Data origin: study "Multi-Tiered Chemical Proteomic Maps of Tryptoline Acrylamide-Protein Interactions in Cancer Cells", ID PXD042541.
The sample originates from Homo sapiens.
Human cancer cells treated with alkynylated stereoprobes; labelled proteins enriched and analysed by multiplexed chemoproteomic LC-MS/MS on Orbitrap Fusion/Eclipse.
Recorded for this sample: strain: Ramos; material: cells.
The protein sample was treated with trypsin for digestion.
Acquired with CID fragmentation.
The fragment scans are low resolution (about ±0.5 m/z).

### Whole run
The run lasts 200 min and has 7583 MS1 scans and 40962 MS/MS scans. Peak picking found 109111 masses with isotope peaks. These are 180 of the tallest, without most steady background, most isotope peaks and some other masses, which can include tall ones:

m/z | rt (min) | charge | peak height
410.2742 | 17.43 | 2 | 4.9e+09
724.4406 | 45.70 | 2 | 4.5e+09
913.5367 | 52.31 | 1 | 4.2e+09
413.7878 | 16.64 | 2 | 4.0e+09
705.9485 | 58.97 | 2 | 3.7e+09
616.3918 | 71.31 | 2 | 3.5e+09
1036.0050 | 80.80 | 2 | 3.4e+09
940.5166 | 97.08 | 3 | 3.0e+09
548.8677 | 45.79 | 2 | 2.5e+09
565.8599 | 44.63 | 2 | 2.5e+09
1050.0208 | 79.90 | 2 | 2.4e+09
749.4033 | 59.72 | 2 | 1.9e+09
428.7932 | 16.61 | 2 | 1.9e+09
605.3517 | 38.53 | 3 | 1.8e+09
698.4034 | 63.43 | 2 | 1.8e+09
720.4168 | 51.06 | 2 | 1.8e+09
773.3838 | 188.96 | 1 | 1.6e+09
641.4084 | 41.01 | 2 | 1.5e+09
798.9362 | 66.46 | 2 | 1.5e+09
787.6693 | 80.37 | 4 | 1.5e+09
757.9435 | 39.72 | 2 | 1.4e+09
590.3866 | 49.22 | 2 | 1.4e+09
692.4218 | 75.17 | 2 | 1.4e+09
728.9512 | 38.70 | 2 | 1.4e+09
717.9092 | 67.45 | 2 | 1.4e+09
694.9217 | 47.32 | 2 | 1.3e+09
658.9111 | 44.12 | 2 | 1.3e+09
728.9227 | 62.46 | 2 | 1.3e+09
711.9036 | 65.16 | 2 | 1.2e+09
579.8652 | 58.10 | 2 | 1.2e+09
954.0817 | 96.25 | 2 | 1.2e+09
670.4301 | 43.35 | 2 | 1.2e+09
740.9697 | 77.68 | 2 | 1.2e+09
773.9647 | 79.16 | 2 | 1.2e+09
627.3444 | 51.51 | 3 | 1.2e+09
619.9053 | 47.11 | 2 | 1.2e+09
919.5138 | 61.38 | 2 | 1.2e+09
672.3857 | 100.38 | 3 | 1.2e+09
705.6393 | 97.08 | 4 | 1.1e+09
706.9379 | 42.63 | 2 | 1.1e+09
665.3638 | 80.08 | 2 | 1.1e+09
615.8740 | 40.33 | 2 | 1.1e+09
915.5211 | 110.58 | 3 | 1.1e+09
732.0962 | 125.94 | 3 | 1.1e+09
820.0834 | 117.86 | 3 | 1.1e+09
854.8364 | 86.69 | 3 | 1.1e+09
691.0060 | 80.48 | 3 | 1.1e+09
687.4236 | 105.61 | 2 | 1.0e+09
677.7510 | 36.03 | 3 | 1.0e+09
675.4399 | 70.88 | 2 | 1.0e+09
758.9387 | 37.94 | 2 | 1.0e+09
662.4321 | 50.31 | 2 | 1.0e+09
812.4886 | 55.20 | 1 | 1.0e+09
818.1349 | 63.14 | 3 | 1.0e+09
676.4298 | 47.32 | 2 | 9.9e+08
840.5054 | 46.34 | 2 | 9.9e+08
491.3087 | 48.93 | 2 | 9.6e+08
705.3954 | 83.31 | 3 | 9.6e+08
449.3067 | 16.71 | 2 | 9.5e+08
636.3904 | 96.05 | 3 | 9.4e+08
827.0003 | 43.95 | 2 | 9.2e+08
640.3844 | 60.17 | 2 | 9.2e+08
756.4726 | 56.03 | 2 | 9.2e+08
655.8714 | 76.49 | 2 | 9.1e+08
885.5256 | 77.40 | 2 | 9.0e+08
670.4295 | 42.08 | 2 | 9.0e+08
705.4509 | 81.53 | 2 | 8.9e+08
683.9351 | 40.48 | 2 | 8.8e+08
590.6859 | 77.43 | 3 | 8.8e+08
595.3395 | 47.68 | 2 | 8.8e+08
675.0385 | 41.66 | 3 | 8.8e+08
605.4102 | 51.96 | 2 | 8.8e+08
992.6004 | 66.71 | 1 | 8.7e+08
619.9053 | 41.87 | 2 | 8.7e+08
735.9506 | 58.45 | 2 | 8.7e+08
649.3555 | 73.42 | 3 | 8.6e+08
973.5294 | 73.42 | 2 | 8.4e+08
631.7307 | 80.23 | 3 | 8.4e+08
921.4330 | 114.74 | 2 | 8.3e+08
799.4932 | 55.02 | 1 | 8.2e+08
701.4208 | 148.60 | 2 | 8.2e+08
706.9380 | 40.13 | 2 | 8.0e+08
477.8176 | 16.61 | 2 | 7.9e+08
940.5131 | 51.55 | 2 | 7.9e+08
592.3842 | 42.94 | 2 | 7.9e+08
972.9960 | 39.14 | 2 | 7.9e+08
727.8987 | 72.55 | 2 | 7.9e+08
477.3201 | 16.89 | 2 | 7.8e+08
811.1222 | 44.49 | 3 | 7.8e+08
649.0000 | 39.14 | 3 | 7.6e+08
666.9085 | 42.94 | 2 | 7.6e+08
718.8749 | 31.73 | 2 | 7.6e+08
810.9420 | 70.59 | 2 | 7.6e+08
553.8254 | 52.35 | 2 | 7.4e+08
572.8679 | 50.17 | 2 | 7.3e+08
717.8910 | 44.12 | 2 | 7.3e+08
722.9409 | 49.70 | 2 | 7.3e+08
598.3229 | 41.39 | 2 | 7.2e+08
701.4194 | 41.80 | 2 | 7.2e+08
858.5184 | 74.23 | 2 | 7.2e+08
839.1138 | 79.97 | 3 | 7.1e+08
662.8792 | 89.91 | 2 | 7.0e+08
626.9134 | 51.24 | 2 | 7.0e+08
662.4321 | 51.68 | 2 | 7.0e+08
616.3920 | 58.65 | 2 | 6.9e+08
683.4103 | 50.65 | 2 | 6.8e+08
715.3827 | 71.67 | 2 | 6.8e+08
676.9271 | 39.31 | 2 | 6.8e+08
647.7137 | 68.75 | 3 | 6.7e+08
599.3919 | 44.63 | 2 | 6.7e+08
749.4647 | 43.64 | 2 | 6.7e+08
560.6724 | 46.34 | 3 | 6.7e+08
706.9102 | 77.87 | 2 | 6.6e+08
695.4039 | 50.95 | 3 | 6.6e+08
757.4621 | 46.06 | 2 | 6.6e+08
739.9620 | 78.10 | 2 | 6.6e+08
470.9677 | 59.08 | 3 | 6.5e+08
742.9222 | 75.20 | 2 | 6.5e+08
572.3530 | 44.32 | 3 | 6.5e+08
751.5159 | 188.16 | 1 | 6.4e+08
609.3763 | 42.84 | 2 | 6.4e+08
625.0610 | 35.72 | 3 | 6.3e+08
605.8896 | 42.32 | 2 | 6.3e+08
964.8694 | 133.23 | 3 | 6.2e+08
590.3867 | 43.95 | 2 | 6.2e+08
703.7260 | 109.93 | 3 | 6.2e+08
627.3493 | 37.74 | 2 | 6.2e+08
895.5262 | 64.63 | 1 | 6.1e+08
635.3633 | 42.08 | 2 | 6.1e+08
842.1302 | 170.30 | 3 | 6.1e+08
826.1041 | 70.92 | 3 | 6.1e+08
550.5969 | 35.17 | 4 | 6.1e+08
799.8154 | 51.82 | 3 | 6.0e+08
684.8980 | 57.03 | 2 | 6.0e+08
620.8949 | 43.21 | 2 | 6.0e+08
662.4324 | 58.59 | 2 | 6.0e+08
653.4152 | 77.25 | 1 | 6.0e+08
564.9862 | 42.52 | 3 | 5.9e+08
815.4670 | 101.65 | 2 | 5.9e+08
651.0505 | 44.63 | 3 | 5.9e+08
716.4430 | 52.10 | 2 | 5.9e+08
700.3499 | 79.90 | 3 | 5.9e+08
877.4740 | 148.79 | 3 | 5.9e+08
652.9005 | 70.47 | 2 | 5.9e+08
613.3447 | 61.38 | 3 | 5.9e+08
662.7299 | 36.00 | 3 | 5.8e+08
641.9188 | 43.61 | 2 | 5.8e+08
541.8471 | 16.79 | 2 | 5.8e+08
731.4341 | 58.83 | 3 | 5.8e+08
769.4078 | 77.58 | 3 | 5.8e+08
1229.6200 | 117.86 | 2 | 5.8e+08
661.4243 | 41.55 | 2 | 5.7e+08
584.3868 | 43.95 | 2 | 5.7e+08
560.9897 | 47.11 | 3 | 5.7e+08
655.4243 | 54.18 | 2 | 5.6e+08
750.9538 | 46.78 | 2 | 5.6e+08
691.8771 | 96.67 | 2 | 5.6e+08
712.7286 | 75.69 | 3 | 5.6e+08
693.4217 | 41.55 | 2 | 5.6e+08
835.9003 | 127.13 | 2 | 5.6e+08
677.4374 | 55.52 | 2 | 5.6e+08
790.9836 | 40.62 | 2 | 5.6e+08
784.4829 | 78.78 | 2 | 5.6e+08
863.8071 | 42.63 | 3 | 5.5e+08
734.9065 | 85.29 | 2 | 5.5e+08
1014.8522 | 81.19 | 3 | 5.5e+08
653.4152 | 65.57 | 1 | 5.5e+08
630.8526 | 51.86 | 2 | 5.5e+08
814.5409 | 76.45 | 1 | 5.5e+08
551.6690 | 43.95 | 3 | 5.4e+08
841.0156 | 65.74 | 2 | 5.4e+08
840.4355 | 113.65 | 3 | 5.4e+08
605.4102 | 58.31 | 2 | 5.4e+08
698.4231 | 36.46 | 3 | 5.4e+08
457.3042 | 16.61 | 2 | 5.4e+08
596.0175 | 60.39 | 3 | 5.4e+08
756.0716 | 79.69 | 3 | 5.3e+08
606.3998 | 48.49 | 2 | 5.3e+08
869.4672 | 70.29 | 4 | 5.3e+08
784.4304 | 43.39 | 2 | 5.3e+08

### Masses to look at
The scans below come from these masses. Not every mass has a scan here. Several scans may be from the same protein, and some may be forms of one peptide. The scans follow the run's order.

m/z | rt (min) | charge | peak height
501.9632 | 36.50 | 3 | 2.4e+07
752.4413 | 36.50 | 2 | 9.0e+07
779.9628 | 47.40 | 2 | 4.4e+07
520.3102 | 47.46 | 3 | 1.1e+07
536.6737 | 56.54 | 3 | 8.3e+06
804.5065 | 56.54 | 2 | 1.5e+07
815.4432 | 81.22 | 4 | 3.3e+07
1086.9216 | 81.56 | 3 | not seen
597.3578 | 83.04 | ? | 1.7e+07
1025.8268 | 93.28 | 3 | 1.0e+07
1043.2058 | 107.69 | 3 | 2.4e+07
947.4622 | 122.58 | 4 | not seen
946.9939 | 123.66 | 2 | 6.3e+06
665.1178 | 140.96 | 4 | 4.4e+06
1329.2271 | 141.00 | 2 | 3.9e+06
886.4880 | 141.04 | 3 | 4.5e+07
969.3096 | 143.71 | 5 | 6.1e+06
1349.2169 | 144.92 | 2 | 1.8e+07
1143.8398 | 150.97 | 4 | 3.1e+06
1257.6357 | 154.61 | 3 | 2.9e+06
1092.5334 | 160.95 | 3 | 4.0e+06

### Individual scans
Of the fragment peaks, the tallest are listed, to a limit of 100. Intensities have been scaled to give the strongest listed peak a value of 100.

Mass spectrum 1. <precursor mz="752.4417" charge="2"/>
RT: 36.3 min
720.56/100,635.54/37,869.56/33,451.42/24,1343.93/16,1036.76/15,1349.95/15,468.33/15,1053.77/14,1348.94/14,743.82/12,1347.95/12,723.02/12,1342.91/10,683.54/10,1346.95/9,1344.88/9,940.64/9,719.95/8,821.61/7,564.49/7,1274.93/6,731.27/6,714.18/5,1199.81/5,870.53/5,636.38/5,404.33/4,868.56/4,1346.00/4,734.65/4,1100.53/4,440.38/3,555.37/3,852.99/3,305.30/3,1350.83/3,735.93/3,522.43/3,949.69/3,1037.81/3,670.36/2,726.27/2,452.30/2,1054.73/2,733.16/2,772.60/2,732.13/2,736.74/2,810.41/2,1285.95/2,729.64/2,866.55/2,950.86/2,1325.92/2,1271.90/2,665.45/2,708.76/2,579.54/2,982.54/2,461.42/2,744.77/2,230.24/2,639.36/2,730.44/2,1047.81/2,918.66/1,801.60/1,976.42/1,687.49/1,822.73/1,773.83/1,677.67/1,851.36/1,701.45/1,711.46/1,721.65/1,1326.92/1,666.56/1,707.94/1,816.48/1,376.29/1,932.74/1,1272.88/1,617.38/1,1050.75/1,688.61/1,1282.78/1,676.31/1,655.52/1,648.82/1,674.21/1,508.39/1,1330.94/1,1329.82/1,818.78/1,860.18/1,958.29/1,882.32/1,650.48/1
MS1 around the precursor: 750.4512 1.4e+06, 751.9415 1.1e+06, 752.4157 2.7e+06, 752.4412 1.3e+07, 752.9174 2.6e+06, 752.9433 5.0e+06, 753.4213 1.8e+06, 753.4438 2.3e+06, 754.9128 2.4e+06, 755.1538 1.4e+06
Annotation: 451.42 [y1+]; 564.49 [y2+]; 635.54 [y3+]; 821.61 [y5+]; 949.69 [y6+]; 1036.76 [y7+]; 468.33 [b1+]; 555.37 [b2+]; 683.54 [b3+]; 869.56 [b5+]; 940.64 [b6+]; 1053.77 [b7+]; 440.38 [a1+]; 743.82 [p-H2O++]; 452.30 [y1+ iso1]; 636.38 [y3+ iso1]; 822.73 [y5+ iso1]; 870.53 [b5+ iso1]; 950.86 [y6+ iso1]; 1037.81 [y7+ iso1]; 1054.73 [b7+ iso1]
Proposed peptides: {"(+304.21)-YSQADALK(+304.21)": 0.99}

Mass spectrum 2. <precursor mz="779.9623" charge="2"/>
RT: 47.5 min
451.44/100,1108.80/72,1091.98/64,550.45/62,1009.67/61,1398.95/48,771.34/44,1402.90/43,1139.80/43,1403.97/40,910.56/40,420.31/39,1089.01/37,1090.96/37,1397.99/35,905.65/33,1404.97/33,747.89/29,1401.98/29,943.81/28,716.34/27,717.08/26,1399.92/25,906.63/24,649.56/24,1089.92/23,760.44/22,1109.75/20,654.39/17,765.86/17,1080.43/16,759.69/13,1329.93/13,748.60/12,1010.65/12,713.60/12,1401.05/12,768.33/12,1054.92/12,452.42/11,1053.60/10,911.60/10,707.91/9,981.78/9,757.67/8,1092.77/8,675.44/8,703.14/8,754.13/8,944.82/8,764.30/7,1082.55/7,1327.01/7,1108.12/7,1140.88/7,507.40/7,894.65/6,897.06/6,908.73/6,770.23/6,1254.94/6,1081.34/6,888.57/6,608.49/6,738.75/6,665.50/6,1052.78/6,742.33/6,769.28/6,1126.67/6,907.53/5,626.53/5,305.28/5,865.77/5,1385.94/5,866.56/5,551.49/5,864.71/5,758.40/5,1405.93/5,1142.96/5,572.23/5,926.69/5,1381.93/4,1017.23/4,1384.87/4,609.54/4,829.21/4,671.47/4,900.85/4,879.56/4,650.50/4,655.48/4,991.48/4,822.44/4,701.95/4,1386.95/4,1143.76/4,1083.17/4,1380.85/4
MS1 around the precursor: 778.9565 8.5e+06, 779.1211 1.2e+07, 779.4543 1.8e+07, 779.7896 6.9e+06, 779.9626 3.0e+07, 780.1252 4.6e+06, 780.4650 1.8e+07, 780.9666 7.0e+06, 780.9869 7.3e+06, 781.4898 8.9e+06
Annotation: 451.44 [y1+]; 550.45 [y2+]; 649.56 [y3+]; 905.65 [y5+]; 1052.78 [y6+]; 1139.80 [y7+]; 420.31 [b1+]; 507.40 [b2+]; 654.39 [b3+]; 910.56 [b5+]; 1009.67 [b6+]; 1108.80 [b7+]; 888.57 [y5-NH3+]; 626.53 [a3+]; 771.34 [p-H2O++]; 452.42 [y1+ iso1]; 551.49 [y2+ iso1]; 650.50 [y3+ iso1]; 655.48 [b3+ iso1]; 906.63 [y5+ iso1]; 911.60 [b5+ iso1]; 1010.65 [b6+ iso1]; 1109.75 [b7+ iso1]; 1140.88 [y7+ iso1]
Proposed peptides: {"(+304.21)-DSFQQVVK(+304.21)": 0.98}

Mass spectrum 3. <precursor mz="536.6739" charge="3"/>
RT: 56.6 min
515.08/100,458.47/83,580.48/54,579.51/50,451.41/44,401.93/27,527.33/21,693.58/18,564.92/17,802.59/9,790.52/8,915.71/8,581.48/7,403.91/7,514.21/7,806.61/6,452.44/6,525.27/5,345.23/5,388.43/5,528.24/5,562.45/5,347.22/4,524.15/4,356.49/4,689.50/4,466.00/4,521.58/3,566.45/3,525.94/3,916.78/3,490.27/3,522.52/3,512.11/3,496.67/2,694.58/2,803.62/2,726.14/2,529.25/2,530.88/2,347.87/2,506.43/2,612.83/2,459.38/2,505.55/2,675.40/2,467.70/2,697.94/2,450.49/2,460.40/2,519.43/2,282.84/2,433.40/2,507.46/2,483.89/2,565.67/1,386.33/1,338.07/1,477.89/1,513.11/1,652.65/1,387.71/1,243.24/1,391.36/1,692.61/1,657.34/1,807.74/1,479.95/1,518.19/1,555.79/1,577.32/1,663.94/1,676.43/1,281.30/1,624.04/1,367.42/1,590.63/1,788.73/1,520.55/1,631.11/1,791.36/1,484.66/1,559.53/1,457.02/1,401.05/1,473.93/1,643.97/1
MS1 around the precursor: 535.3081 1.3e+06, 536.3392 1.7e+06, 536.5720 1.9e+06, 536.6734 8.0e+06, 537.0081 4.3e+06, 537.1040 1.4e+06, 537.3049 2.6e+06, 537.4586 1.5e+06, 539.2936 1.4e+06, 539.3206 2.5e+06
Annotation: 451.41 [y1+]; 580.48 [y2+]; 693.58 [y3+]; 806.61 [y4+]; 403.91 [y4++]; 689.50 [b3+]; 802.59 [b4+]; 401.93 [b4++]; 915.71 [b5+]; 458.47 [b5++]; 515.08 [b6++]; 579.51 [b7++]; 562.45 [y2-H2O+]; 452.44 [y1+ iso1]; 581.48 [y2+ iso1]; 694.58 [y3+ iso1]; 803.62 [b4+ iso1]; 807.74 [y4+ iso1]; 916.78 [b5+ iso1]
Proposed peptides: {"(+304.21)-QQQILLEK(+304.21)": 0.99}

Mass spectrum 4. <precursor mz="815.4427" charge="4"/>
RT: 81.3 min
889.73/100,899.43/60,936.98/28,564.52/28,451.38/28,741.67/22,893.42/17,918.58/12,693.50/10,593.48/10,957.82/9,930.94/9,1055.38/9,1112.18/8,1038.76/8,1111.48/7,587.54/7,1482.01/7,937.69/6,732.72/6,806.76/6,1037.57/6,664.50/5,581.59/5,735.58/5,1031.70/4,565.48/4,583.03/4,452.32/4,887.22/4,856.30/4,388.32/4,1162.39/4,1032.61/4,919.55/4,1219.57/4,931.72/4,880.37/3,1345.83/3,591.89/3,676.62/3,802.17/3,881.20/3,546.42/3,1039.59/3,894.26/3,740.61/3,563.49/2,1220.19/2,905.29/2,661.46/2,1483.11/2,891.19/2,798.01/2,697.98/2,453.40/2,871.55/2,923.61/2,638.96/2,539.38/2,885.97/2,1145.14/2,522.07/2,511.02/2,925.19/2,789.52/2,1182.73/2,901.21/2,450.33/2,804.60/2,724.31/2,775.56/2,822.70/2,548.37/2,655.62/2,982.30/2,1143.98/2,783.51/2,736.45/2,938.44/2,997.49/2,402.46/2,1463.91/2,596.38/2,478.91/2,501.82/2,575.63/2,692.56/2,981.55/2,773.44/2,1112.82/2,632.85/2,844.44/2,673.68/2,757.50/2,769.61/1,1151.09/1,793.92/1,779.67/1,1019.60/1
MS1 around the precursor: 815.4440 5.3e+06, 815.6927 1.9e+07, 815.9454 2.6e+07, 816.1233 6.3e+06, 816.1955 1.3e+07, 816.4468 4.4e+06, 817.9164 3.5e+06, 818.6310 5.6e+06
Annotation: 451.38 [y1+]; 564.52 [y2+]; 693.50 [y3+]; 1037.57 [y6+]; 1482.01 [y10+]; 957.82 [y11++]; 735.58 [b5+]; 923.61 [b7+]; 1038.76 [b8+]; 1345.83 [b11+]; 889.73 [b12++]; 1055.38 [b15++]; 1162.39 [b17++]; 899.43 [b20+++]; 918.58 [y5-H2O+]; 452.32 [y1+ iso1]; 565.48 [y2+ iso1]; 736.45 [b5+ iso1]; 919.55 [y5-H2O+ iso1]; 1039.59 [b8+ iso1]; 1483.11 [y10+ iso1]
Proposed peptides: {"(+304.21)-GTGNTSTDGSYK(+304.21)PSFLTDQELK(+304.21)": 0.99}

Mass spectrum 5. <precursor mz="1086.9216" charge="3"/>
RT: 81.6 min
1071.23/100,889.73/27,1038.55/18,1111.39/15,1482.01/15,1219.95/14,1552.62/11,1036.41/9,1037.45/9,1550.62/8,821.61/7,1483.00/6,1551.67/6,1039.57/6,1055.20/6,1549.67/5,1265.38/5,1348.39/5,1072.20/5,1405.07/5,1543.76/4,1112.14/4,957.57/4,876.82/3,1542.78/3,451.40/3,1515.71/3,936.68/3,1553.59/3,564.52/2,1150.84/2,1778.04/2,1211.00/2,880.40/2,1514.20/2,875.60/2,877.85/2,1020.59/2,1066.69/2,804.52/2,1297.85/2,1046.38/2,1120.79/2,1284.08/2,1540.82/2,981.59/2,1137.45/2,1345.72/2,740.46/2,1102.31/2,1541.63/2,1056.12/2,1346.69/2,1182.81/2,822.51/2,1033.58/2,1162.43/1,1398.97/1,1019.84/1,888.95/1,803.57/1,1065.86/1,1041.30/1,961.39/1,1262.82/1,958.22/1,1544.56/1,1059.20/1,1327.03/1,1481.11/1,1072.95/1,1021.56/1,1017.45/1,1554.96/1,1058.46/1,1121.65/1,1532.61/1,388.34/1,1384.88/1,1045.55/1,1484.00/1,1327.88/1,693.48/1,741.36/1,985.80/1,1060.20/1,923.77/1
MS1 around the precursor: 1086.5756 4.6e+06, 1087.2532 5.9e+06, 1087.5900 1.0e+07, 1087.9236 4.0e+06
The same neutral mass as scan 4, at another charge and at about the same time. Recurring here: scan 4's b8+, b12++, b15++, y1+, y2+, y10+ and y11++.
Annotation: 451.40 [y1+]; 564.52 [y2+]; 821.61 [y4+]; 936.68 [y5+]; 1150.84 [y7+]; 1297.85 [y8+]; 1482.01 [y10+]; 957.57 [y11++]; 1111.39 [y14++]; 1038.55 [b8+]; 1778.04 [b12+]; 889.73 [b12++]; 1055.20 [b15++]; 1219.95 [b18++]; 1348.39 [b20++]; 1405.07 [b21++]; 1039.57 [b8+ iso1]; 1483.00 [y10+ iso1]
Proposed peptides: {"(+304.21)-GTGNTSTDGSYK(+304.21)PSFLTDQELK(+304.21)": 0.99}

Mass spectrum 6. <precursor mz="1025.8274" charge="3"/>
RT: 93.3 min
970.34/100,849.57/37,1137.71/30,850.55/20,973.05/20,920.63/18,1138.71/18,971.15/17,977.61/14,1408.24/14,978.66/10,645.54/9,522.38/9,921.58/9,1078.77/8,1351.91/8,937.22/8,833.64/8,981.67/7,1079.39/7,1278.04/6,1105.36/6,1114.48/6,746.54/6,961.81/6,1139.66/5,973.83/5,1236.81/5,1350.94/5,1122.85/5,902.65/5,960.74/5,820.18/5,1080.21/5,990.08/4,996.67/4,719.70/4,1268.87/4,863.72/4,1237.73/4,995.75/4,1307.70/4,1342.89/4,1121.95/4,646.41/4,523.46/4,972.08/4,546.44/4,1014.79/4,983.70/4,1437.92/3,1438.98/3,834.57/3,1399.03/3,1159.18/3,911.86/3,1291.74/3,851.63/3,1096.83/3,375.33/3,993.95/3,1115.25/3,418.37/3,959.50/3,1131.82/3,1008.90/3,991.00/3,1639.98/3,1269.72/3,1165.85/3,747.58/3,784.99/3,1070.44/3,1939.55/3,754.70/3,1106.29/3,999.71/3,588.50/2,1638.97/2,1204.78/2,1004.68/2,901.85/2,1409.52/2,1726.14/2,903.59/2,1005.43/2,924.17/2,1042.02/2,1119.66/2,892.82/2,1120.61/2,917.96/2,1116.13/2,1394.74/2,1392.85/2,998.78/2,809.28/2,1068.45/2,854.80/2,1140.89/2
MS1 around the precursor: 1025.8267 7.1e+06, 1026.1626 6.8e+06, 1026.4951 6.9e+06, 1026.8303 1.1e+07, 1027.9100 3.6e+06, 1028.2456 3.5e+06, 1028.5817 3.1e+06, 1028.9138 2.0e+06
Annotation: 375.33 [y3+]; 522.38 [y4+]; 849.57 [y7+]; 977.61 [y8+]; 1137.71 [y9+]; 1236.81 [y10+]; 1437.92 [y12+]; 784.99 [y13++]; 973.05 [y16++]; 1078.77 [y18++]; 418.37 [b1+]; 546.44 [b2+]; 645.54 [b3+]; 746.54 [b4+]; 833.64 [b5+]; 920.63 [b6+]; 1131.82 [b8+]; 1291.74 [b9+]; 1392.85 [b10+]; 1638.97 [b12+]; 970.34 [b15++]; 1119.66 [y9-H2O+]; 902.65 [b6-H2O+]; 999.71 [b7-H2O+]; 523.46 [y4+ iso1]; 646.41 [b3+ iso1]; 747.58 [b4+ iso1]; 834.57 [b5+ iso1]; 850.55 [y7+ iso1]; 921.58 [b6+ iso1]; 978.66 [y8+ iso1]; 1138.71 [y9+ iso1]; 1237.73 [y10+ iso1]; 1438.98 [y12+ iso1]; 1639.98 [b12+ iso1]
Proposed peptides: {"(+304.21)-LQVTSSPNC(+57.02)TDMSNVC(+57.02)QPTEFISR": 0.99}

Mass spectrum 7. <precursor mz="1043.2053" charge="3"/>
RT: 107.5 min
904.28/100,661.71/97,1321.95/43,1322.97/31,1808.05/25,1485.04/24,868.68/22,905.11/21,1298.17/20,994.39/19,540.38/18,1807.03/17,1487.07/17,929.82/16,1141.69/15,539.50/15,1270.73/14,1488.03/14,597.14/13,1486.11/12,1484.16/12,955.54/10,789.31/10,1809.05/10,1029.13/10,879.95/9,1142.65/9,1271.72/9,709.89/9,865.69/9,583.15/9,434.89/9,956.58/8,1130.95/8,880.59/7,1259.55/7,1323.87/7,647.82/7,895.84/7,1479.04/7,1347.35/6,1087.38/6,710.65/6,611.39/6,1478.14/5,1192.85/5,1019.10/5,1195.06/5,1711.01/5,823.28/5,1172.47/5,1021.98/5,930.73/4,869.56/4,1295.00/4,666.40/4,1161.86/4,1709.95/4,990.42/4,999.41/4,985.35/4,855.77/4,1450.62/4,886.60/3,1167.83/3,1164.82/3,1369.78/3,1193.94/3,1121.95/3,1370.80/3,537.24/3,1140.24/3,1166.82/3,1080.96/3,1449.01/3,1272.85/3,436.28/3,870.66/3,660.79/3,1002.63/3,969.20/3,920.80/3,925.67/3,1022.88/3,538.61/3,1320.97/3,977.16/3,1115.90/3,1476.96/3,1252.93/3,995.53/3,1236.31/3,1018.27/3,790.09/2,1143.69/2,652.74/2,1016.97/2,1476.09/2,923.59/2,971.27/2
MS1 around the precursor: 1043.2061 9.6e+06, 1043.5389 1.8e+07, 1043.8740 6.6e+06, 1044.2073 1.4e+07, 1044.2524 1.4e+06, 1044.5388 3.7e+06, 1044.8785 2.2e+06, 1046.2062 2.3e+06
Annotation: 540.38 [y4+]; 611.39 [y5+]; 955.54 [y9+]; 1141.69 [y10+]; 1270.73 [y11+]; 1369.78 [y12+]; 1709.95 [y15+]; 855.77 [y15++]; 1807.03 [y16+]; 904.28 [y16++]; 868.68 [b2+]; 1192.85 [b5+]; 597.14 [b5++]; 1321.95 [b6+]; 661.71 [b6++]; 929.82 [b11++]; 994.39 [b12++]; 1087.38 [b13++]; 1295.00 [b18++]; 434.89 [b2++ or y8++]; 869.56 [b2+ iso1]; 956.58 [y9+ iso1]; 1142.65 [y10+ iso1]; 1193.94 [b5+ iso1]; 1271.72 [y11+ iso1]; 1322.97 [b6+ iso1]; 1370.80 [y12+ iso1]; 1711.01 [y15+ iso1]
Proposed peptides: {"(+304.21)-MK(+304.21)PNIEPPENVEWSGAEASMFR": 0.99}

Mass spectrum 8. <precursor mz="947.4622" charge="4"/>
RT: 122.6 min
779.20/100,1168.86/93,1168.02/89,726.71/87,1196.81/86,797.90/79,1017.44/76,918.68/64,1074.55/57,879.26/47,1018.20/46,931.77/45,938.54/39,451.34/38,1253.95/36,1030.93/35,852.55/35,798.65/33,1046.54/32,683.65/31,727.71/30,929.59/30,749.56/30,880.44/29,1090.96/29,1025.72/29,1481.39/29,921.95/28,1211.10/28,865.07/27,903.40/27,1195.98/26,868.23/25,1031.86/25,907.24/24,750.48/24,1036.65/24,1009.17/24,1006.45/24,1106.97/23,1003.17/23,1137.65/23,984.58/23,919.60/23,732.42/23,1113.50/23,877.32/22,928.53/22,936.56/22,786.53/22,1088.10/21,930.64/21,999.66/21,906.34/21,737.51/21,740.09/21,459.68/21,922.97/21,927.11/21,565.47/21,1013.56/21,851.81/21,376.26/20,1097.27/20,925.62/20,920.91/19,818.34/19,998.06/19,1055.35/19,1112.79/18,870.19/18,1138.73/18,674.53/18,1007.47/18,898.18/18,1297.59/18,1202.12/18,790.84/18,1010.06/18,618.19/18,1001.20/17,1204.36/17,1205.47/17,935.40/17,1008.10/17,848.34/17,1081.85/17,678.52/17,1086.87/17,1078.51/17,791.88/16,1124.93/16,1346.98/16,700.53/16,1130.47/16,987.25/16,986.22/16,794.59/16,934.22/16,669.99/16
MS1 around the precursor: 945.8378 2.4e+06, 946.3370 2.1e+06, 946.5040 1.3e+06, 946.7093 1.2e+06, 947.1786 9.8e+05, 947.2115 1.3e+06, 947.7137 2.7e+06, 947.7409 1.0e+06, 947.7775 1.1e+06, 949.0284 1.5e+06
Annotation: 451.34 [y1+]; 565.47 [y2+]; 678.52 [y3+]; 683.65 [y10++]; 740.09 [y11++]; 879.26 [y13++]; 1017.44 [y15++]; 1090.96 [y16++]; 1168.02 [y18++]; 1253.95 [y20++]; 376.26 [b1+]; 732.42 [b5+]; 918.68 [b7+]; 1078.51 [b8+]; 877.32 [b15++]; 1097.27 [b18++]; 1211.10 [b20++]; 1481.39 [b26++]; 797.90 [y19+++ or y12++]; 919.60 [b7+ iso1]
Proposed peptides: {"(+304.21)-ASGPDGEC(+57.02)DSN(+0.98)GPGFYLYDLGSTHGTFLNK(+304.21) at M+1": 0.75, "(+304.21)-ASGPDGEC(+57.02)DSNGPGFYLYDLGSTHGTFLNK(+304.21) at M+2": 0.10, "(+304.21)-ASGPDGEC(+57.02)DSNGPGFYLYDLGSTHGTFLN(+0.98)K(+304.21) at M+1": 0.05}
Either deamidation, or the instrument picked a heavier isotope.

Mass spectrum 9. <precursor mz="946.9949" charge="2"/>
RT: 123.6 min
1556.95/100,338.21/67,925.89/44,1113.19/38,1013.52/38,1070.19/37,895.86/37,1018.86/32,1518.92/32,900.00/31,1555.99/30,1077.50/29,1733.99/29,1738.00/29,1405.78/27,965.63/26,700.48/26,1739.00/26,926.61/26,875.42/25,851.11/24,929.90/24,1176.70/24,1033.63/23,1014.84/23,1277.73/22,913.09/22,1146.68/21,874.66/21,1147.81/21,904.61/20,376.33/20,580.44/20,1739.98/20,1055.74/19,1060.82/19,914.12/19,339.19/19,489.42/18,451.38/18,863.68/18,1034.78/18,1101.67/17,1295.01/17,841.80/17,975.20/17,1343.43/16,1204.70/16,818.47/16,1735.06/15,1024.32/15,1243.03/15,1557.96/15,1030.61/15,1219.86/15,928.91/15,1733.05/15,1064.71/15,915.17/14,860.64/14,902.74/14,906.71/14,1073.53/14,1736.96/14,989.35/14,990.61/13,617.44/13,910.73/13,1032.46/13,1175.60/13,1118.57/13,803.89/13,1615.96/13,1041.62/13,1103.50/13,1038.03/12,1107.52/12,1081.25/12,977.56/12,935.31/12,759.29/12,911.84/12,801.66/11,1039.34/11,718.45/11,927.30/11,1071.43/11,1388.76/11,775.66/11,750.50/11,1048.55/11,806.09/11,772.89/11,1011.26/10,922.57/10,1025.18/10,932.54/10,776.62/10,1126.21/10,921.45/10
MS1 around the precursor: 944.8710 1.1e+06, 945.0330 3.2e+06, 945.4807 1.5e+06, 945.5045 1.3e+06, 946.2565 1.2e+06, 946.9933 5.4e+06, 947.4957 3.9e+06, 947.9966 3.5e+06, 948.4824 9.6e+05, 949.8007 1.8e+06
Annotation: 338.21 [y2+]; 860.64 [y6+]; 989.35 [y7+]; 1118.57 [y8+]; 1175.60 [y9+]; 376.33 [b1+]; 489.42 [b2+]; 617.44 [b3+]; 718.45 [b4+]; 775.66 [b5+]; 904.61 [b6+]; 1033.63 [b7+]; 1146.68 [b8+]; 1555.99 [b11+]; 700.48 [b4-H2O+]; 1034.78 [b7+ iso1]
Proposed peptides: {"(+304.21)-AIQTGEELFFDYR": 0.90}

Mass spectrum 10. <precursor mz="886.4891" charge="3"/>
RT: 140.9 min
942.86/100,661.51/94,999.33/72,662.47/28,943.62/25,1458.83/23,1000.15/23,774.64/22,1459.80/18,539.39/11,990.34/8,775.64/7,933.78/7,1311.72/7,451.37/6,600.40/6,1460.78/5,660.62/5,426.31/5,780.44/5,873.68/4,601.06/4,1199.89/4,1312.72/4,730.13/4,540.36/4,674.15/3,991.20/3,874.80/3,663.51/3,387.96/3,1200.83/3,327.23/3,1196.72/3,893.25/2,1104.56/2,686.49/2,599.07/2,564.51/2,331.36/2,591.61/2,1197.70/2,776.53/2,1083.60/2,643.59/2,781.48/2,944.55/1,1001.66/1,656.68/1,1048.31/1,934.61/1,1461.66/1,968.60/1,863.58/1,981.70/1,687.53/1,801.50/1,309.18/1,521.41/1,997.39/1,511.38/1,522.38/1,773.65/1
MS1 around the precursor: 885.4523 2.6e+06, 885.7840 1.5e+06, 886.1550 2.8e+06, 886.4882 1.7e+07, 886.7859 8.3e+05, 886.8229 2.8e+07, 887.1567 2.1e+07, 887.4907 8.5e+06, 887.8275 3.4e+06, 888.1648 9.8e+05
Annotation: 451.37 [y1+]; 564.51 [y2+]; 661.51 [y3+]; 331.36 [y3++]; 774.64 [y4+]; 387.96 [y4++]; 873.68 [y5+]; 1199.89 [y8+]; 600.40 [y8++]; 674.15 [y9++]; 780.44 [b4+]; 1083.60 [b7+]; 1196.72 [b8+]; 1311.72 [b9+]; 1458.83 [b10+]; 730.13 [b10++]; 942.86 [b14++]; 999.33 [b15++]; 662.47 [y3+ iso1]; 775.64 [y4+ iso1]; 781.48 [b4+ iso1]; 874.80 [y5+ iso1]; 1197.70 [b8+ iso1]; 1200.83 [y8+ iso1]; 1312.72 [b9+ iso1]; 1459.80 [b10+ iso1]
Proposed peptides: {"(+304.21)-EC(+57.02)SVTSDLDFPTQVIPLK(+304.21)": 0.99}

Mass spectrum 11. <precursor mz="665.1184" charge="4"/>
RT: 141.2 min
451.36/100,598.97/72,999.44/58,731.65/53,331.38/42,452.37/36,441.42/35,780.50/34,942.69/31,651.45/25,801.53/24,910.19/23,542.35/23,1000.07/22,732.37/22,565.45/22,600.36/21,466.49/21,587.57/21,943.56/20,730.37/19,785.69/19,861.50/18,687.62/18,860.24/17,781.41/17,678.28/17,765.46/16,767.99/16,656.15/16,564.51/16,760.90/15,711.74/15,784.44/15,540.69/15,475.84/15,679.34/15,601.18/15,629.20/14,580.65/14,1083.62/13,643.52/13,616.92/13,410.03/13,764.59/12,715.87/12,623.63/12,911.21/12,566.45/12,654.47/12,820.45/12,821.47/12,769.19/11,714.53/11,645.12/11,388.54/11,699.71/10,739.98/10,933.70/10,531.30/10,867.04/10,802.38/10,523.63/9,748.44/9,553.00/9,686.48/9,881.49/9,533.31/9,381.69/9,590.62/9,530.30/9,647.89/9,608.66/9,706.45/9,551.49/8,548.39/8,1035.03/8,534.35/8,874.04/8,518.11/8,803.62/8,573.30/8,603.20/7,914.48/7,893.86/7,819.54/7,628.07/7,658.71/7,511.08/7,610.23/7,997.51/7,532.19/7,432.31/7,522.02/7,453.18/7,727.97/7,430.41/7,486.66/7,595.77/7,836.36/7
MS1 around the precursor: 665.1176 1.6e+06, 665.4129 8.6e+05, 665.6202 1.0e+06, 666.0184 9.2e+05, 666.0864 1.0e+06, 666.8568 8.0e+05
The same neutral mass as scan 10, in a different charge state and at about the same time. The peaks in common include that scan's b4+, b7+, b14++, b15++, y1+, y2+ and y3++.
Annotation: 451.36 [y1+]; 564.51 [y2+]; 331.38 [y3++]; 731.65 [y10++]; 780.50 [b4+]; 881.49 [b5+]; 441.42 [b5++]; 1083.62 [b7+]; 598.97 [b8++]; 942.69 [b14++]; 999.44 [b15++]; 452.37 [y1+ iso1]; 781.41 [b4+ iso1]
Proposed peptides: {"(+304.21)-EC(+57.02)SVTSDLDFPTQVIPLK(+304.21)": 0.99}

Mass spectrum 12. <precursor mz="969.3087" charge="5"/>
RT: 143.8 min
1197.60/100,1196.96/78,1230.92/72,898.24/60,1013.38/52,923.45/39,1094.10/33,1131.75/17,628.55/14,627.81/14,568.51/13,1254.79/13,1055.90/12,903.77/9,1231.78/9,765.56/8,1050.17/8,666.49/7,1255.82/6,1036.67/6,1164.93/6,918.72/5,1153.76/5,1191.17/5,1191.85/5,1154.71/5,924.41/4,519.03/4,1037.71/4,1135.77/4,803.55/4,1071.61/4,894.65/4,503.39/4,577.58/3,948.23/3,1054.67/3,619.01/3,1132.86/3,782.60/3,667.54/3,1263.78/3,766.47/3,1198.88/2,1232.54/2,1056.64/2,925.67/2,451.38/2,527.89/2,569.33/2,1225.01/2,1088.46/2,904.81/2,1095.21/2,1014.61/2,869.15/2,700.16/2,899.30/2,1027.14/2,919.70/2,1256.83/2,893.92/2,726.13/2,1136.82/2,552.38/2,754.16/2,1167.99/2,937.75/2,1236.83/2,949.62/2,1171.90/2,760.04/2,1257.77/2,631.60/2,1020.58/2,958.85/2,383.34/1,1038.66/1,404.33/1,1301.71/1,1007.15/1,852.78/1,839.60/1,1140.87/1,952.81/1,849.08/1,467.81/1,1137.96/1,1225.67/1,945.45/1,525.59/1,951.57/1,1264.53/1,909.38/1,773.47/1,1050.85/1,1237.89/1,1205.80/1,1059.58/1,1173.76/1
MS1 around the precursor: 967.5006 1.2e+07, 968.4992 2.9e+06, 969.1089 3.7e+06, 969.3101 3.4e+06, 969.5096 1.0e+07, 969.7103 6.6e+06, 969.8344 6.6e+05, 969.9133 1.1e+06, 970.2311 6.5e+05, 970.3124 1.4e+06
Annotation: 1055.90 [y24+++]; 1094.10 [y25+++]; 1230.92 [y29+++]; 503.39 [b2+]; 666.49 [b3+]; 765.56 [b4+]; 1054.67 [b7+]; 1153.76 [b8+]; 1254.79 [b9+]; 627.81 [b9++]; 1036.67 [b7-H2O+]; 1135.77 [b8-H2O+]; 1131.75 [y17++ or y26+++]; 1196.96 [y28+++ or y18-NH3++]; 667.54 [b3+ iso1]; 766.47 [b4+ iso1]; 1037.71 [b7-H2O+ iso1]; 1136.82 [b8-H2O+ iso1]; 1154.71 [b8+ iso1]; 1255.82 [b9+ iso1]
Proposed peptides: {"(+304.21)-VVYVSDSVTPVLN(+0.98)QPQSEWFGSTLYDQVHPDDVDK(+304.21)LR": 0.25, "(+304.21)-VVYVSDSVTPVLNQPQ(+0.98)SEWFGSTLYDQVHPDDVDK(+304.21)LR": 0.20, "(+304.21)-VVYVSDSVTPVLNQPQSEWFGSTLYDQVHPDDVDK(+304.21)LR at M+1": 0.15, "(+304.21)-VVYVSDSVTPVLNQ(+0.98)PQSEWFGSTLYDQVHPDDVDK(+304.21)LR": 0.15}

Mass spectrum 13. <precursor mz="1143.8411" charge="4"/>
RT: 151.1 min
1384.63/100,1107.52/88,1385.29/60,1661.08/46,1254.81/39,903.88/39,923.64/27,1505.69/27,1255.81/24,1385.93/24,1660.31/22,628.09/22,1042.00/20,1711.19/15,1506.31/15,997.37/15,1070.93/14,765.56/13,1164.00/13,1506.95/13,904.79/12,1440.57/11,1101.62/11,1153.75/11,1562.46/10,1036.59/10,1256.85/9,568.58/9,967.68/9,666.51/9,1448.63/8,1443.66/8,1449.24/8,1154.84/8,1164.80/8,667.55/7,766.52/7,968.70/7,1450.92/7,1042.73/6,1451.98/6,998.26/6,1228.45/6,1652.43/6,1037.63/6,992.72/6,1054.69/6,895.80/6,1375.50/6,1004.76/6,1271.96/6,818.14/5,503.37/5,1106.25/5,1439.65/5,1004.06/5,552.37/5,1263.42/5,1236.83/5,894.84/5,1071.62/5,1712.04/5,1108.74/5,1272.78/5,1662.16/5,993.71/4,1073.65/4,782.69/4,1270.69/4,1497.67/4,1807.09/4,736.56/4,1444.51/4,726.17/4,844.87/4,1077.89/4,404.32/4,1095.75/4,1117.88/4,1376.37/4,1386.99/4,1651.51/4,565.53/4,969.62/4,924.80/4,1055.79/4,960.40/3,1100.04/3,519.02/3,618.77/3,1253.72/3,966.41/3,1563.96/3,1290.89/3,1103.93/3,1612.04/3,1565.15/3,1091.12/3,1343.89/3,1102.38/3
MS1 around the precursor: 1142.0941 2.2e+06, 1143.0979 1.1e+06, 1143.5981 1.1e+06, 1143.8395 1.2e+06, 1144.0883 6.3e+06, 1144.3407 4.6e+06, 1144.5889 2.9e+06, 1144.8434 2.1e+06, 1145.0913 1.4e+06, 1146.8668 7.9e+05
Annotation: 992.72 [y6+]; 997.37 [y15++]; 1070.93 [y16++]; 1164.00 [y17++]; 1271.96 [y19++]; 1384.63 [y21++]; 1448.63 [y22++]; 1505.69 [y23++]; 1042.00 [y24+++]; 1660.31 [y26++]; 404.32 [b1+]; 503.37 [b2+]; 666.51 [b3+]; 765.56 [b4+]; 967.68 [b6+]; 1054.69 [b7+]; 1153.75 [b8+]; 1254.81 [b9+]; 628.09 [b9++]; 1450.92 [b11+]; 1563.96 [b12+]; 903.88 [b14++]; 1290.89 [b20++]; 1036.59 [b7-H2O+]; 1236.83 [b9-H2O+]; 1661.08 [b13-NH3+]; 766.52 [b4+ iso1]; 993.71 [y6+ iso1]; 1037.63 [b7-H2O+ iso1]; 1055.79 [b7+ iso1]; 1154.84 [b8+ iso1]; 1255.81 [b9+ iso1]; 1451.98 [b11+ iso1]; 1565.15 [b12+ iso1]; 1662.16 [b13-NH3+ iso1]
Proposed peptides: {"(+304.21)-VVYVSDSVTPVLNQPQSEWFGSTLYDQVHPDDVDK(+304.21)": 0.99}

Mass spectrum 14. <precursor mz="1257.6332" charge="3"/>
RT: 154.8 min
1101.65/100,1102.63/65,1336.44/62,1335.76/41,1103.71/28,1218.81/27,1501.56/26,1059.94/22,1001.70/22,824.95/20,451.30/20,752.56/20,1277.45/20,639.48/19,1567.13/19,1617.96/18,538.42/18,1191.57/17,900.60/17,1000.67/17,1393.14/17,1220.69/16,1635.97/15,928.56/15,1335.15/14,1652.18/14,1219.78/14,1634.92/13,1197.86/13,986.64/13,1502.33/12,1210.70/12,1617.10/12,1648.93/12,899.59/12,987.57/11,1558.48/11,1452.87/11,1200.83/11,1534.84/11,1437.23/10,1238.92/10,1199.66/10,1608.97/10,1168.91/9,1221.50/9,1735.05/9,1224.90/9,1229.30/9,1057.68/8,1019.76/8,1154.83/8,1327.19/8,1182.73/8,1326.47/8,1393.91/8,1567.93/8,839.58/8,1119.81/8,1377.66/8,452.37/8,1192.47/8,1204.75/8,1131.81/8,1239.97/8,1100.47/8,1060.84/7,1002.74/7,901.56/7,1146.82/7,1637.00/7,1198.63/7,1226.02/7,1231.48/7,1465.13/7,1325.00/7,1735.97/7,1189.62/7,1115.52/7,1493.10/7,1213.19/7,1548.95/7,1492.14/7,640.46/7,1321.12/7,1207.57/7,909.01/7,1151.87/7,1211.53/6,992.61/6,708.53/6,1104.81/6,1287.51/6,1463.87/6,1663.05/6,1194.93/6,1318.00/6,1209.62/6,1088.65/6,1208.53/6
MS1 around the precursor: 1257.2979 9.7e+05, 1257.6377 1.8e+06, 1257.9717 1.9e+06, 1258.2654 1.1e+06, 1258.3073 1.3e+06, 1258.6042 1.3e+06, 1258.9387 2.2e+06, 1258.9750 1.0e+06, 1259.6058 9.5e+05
Annotation: 451.30 [y1+]; 538.42 [y2+]; 639.48 [y3+]; 752.56 [y4+]; 899.59 [y5+]; 1000.67 [y6+]; 1131.81 [y7+]; 1634.92 [y12+]; 1238.92 [y21++]; 1287.51 [y22++]; 1335.76 [y23++]; 1393.14 [y24++]; 452.37 [b1+]; 839.58 [b5+]; 986.64 [b6+]; 1101.65 [b7+]; 1019.76 [b17++]; 1277.45 [b22++]; 1567.13 [b27++]; 1218.81 [y8+ or b21-H2O++]; 640.46 [y3+ iso1]; 1102.63 [b7+ iso1]
Proposed peptides: {"(+304.21)-FGNSEFDPPGPN(+0.98)VATTTVSDDVSMTFITSK(+304.21)": 0.60, "(+304.21)-FGN(+0.98)SEFDPPGPNVATTTVSDDVSMTFITSK(+304.21)": 0.15}
The doubt is over which residue is modified.

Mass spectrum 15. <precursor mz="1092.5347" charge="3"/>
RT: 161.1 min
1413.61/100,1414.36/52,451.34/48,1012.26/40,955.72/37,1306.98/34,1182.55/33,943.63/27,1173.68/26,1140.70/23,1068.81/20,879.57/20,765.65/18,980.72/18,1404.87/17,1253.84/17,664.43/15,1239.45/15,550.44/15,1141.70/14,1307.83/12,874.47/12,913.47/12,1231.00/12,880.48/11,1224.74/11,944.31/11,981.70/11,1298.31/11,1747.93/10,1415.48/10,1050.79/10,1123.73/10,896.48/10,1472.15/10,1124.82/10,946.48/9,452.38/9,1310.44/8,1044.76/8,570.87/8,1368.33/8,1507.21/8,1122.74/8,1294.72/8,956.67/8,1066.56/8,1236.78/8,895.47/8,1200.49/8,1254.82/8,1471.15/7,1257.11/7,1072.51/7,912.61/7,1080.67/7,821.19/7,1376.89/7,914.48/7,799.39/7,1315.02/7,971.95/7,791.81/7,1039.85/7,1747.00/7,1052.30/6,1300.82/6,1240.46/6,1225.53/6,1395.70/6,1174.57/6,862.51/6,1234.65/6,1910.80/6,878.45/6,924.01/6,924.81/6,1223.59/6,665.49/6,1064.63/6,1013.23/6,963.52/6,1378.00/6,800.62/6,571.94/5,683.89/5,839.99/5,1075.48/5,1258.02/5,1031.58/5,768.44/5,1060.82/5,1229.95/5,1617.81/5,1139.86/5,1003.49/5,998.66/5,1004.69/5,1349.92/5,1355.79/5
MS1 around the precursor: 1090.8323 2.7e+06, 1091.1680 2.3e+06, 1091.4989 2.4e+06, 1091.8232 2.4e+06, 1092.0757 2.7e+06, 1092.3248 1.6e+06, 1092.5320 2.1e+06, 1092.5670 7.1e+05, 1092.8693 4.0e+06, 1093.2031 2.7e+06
Annotation: 451.34 [y1+]; 550.44 [y2+]; 664.43 [y3+]; 765.65 [y4+]; 879.57 [y5+]; 980.72 [y6+]; 1140.70 [y7+]; 570.87 [y7++]; 1253.84 [y8+]; 1052.30 [y15++]; 1182.55 [y17++]; 1239.45 [y18++]; 1376.89 [y20++]; 799.39 [b7+]; 913.47 [b8+]; 1173.68 [b10+]; 1617.81 [b14+]; 1747.00 [b15+]; 955.72 [b16++]; 1012.26 [b17++]; 1068.81 [b18++]; 1306.98 [b22++]; 1413.61 [b24++]; 1122.74 [y7-H2O+]; 1123.73 [y7-NH3+]; 1236.78 [y8-NH3+]; 895.47 [b8-H2O+]; 896.48 [b8-NH3+]; 946.48 [b16-H2O++]; 452.38 [y1+ iso1]; 665.49 [y3+ iso1]; 880.48 [y5+ iso1]; 914.48 [b8+ iso1]; 981.70 [y6+ iso1]; 1141.70 [y7+ iso1]; 1174.57 [b10+ iso1]; 1254.82 [y8+ iso1]
Proposed peptides: {"TSSFTFQNPYSDEIEYIIC(+57.02)TNTNVK(+304.21)": 0.99}

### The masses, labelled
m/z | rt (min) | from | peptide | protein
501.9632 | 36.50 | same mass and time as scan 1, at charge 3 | (+304.21)-YSQADALK(+304.21) | EZH2 (or a close relative)
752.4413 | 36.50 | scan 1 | (+304.21)-YSQADALK(+304.21) | EZH2 (or a close relative)
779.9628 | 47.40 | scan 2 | (+304.21)-DSFQQVVK(+304.21) | ARNT
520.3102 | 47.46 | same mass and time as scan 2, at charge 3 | (+304.21)-DSFQQVVK(+304.21) | ARNT
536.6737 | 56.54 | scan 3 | (+304.21)-QQQILLEK(+304.21) | SLC4A1AP
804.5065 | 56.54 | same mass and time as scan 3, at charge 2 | (+304.21)-QQQILLEK(+304.21) | SLC4A1AP
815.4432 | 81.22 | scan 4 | (+304.21)-GTGNTSTDGSYK(+304.21)PSFLTDQELK(+304.21) | ARNT
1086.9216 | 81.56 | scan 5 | (+304.21)-GTGNTSTDGSYK(+304.21)PSFLTDQELK(+304.21) | ARNT
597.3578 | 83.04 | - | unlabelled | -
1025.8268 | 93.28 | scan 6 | (+304.21)-LQVTSSPNC(+57.02)TDMSNVC(+57.02)QPTEFISR | ARNT
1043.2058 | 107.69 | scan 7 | (+304.21)-MK(+304.21)PNIEPPENVEWSGAEASMFR | EZH2
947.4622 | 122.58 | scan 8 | (+304.21)-ASGPDGEC(+57.02)DSN(+0.98)GPGFYLYDLGSTHGTFLNK(+304.21) at M+1 (uncertain) | SLC4A1AP
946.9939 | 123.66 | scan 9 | (+304.21)-AIQTGEELFFDYR | EZH2
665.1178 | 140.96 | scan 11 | (+304.21)-EC(+57.02)SVTSDLDFPTQVIPLK(+304.21) | EZH2
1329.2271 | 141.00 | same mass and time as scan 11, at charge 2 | (+304.21)-EC(+57.02)SVTSDLDFPTQVIPLK(+304.21) | EZH2
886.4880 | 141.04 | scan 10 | (+304.21)-EC(+57.02)SVTSDLDFPTQVIPLK(+304.21) | EZH2
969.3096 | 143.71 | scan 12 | (+304.21)-VVYVSDSVTPVLN(+0.98)QPQSEWFGSTLYDQVHPDDVDK(+304.21)LR (only a guess) | ARNT, if the peptide is right
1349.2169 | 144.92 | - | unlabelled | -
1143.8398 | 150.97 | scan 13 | (+304.21)-VVYVSDSVTPVLNQPQSEWFGSTLYDQVHPDDVDK(+304.21) | ARNT
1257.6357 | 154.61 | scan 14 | (+304.21)-FGNSEFDPPGPN(+0.98)VATTTVSDDVSMTFITSK(+304.21) (uncertain) | EIF3G, if the peptide is right
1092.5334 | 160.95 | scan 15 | TSSFTFQNPYSDEIEYIIC(+57.02)TNTNVK(+304.21) | ARNT (or a close relative)

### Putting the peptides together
- Scans 1, 7, 9, 10 and 11: 4 peptides of Histone-lysine N-methyltransferase EZH2 (EZH2, Q15910). These scans cover residues 82-99, 420-441 and 715-735 of its 746 residues. 1 of the peptides could also come from a close relative.
- Scans 2, 4, 5, 6, 13 and 15: 5 peptides of Aryl hydrocarbon receptor nuclear translocator (ARNT, P27540). These scans cover residues 144-165, 186-220, 343-366, 410-417 and 441-465 of its 789 residues. 1 of the peptides could also come from a close relative. Scan 12 may belong here too.
- Scans 3 and 8: 2 peptides of Kanadaptin (SLC4A1AP, Q9BWU0). These scans cover residues 163-192 and 244-251 of its 742 residues.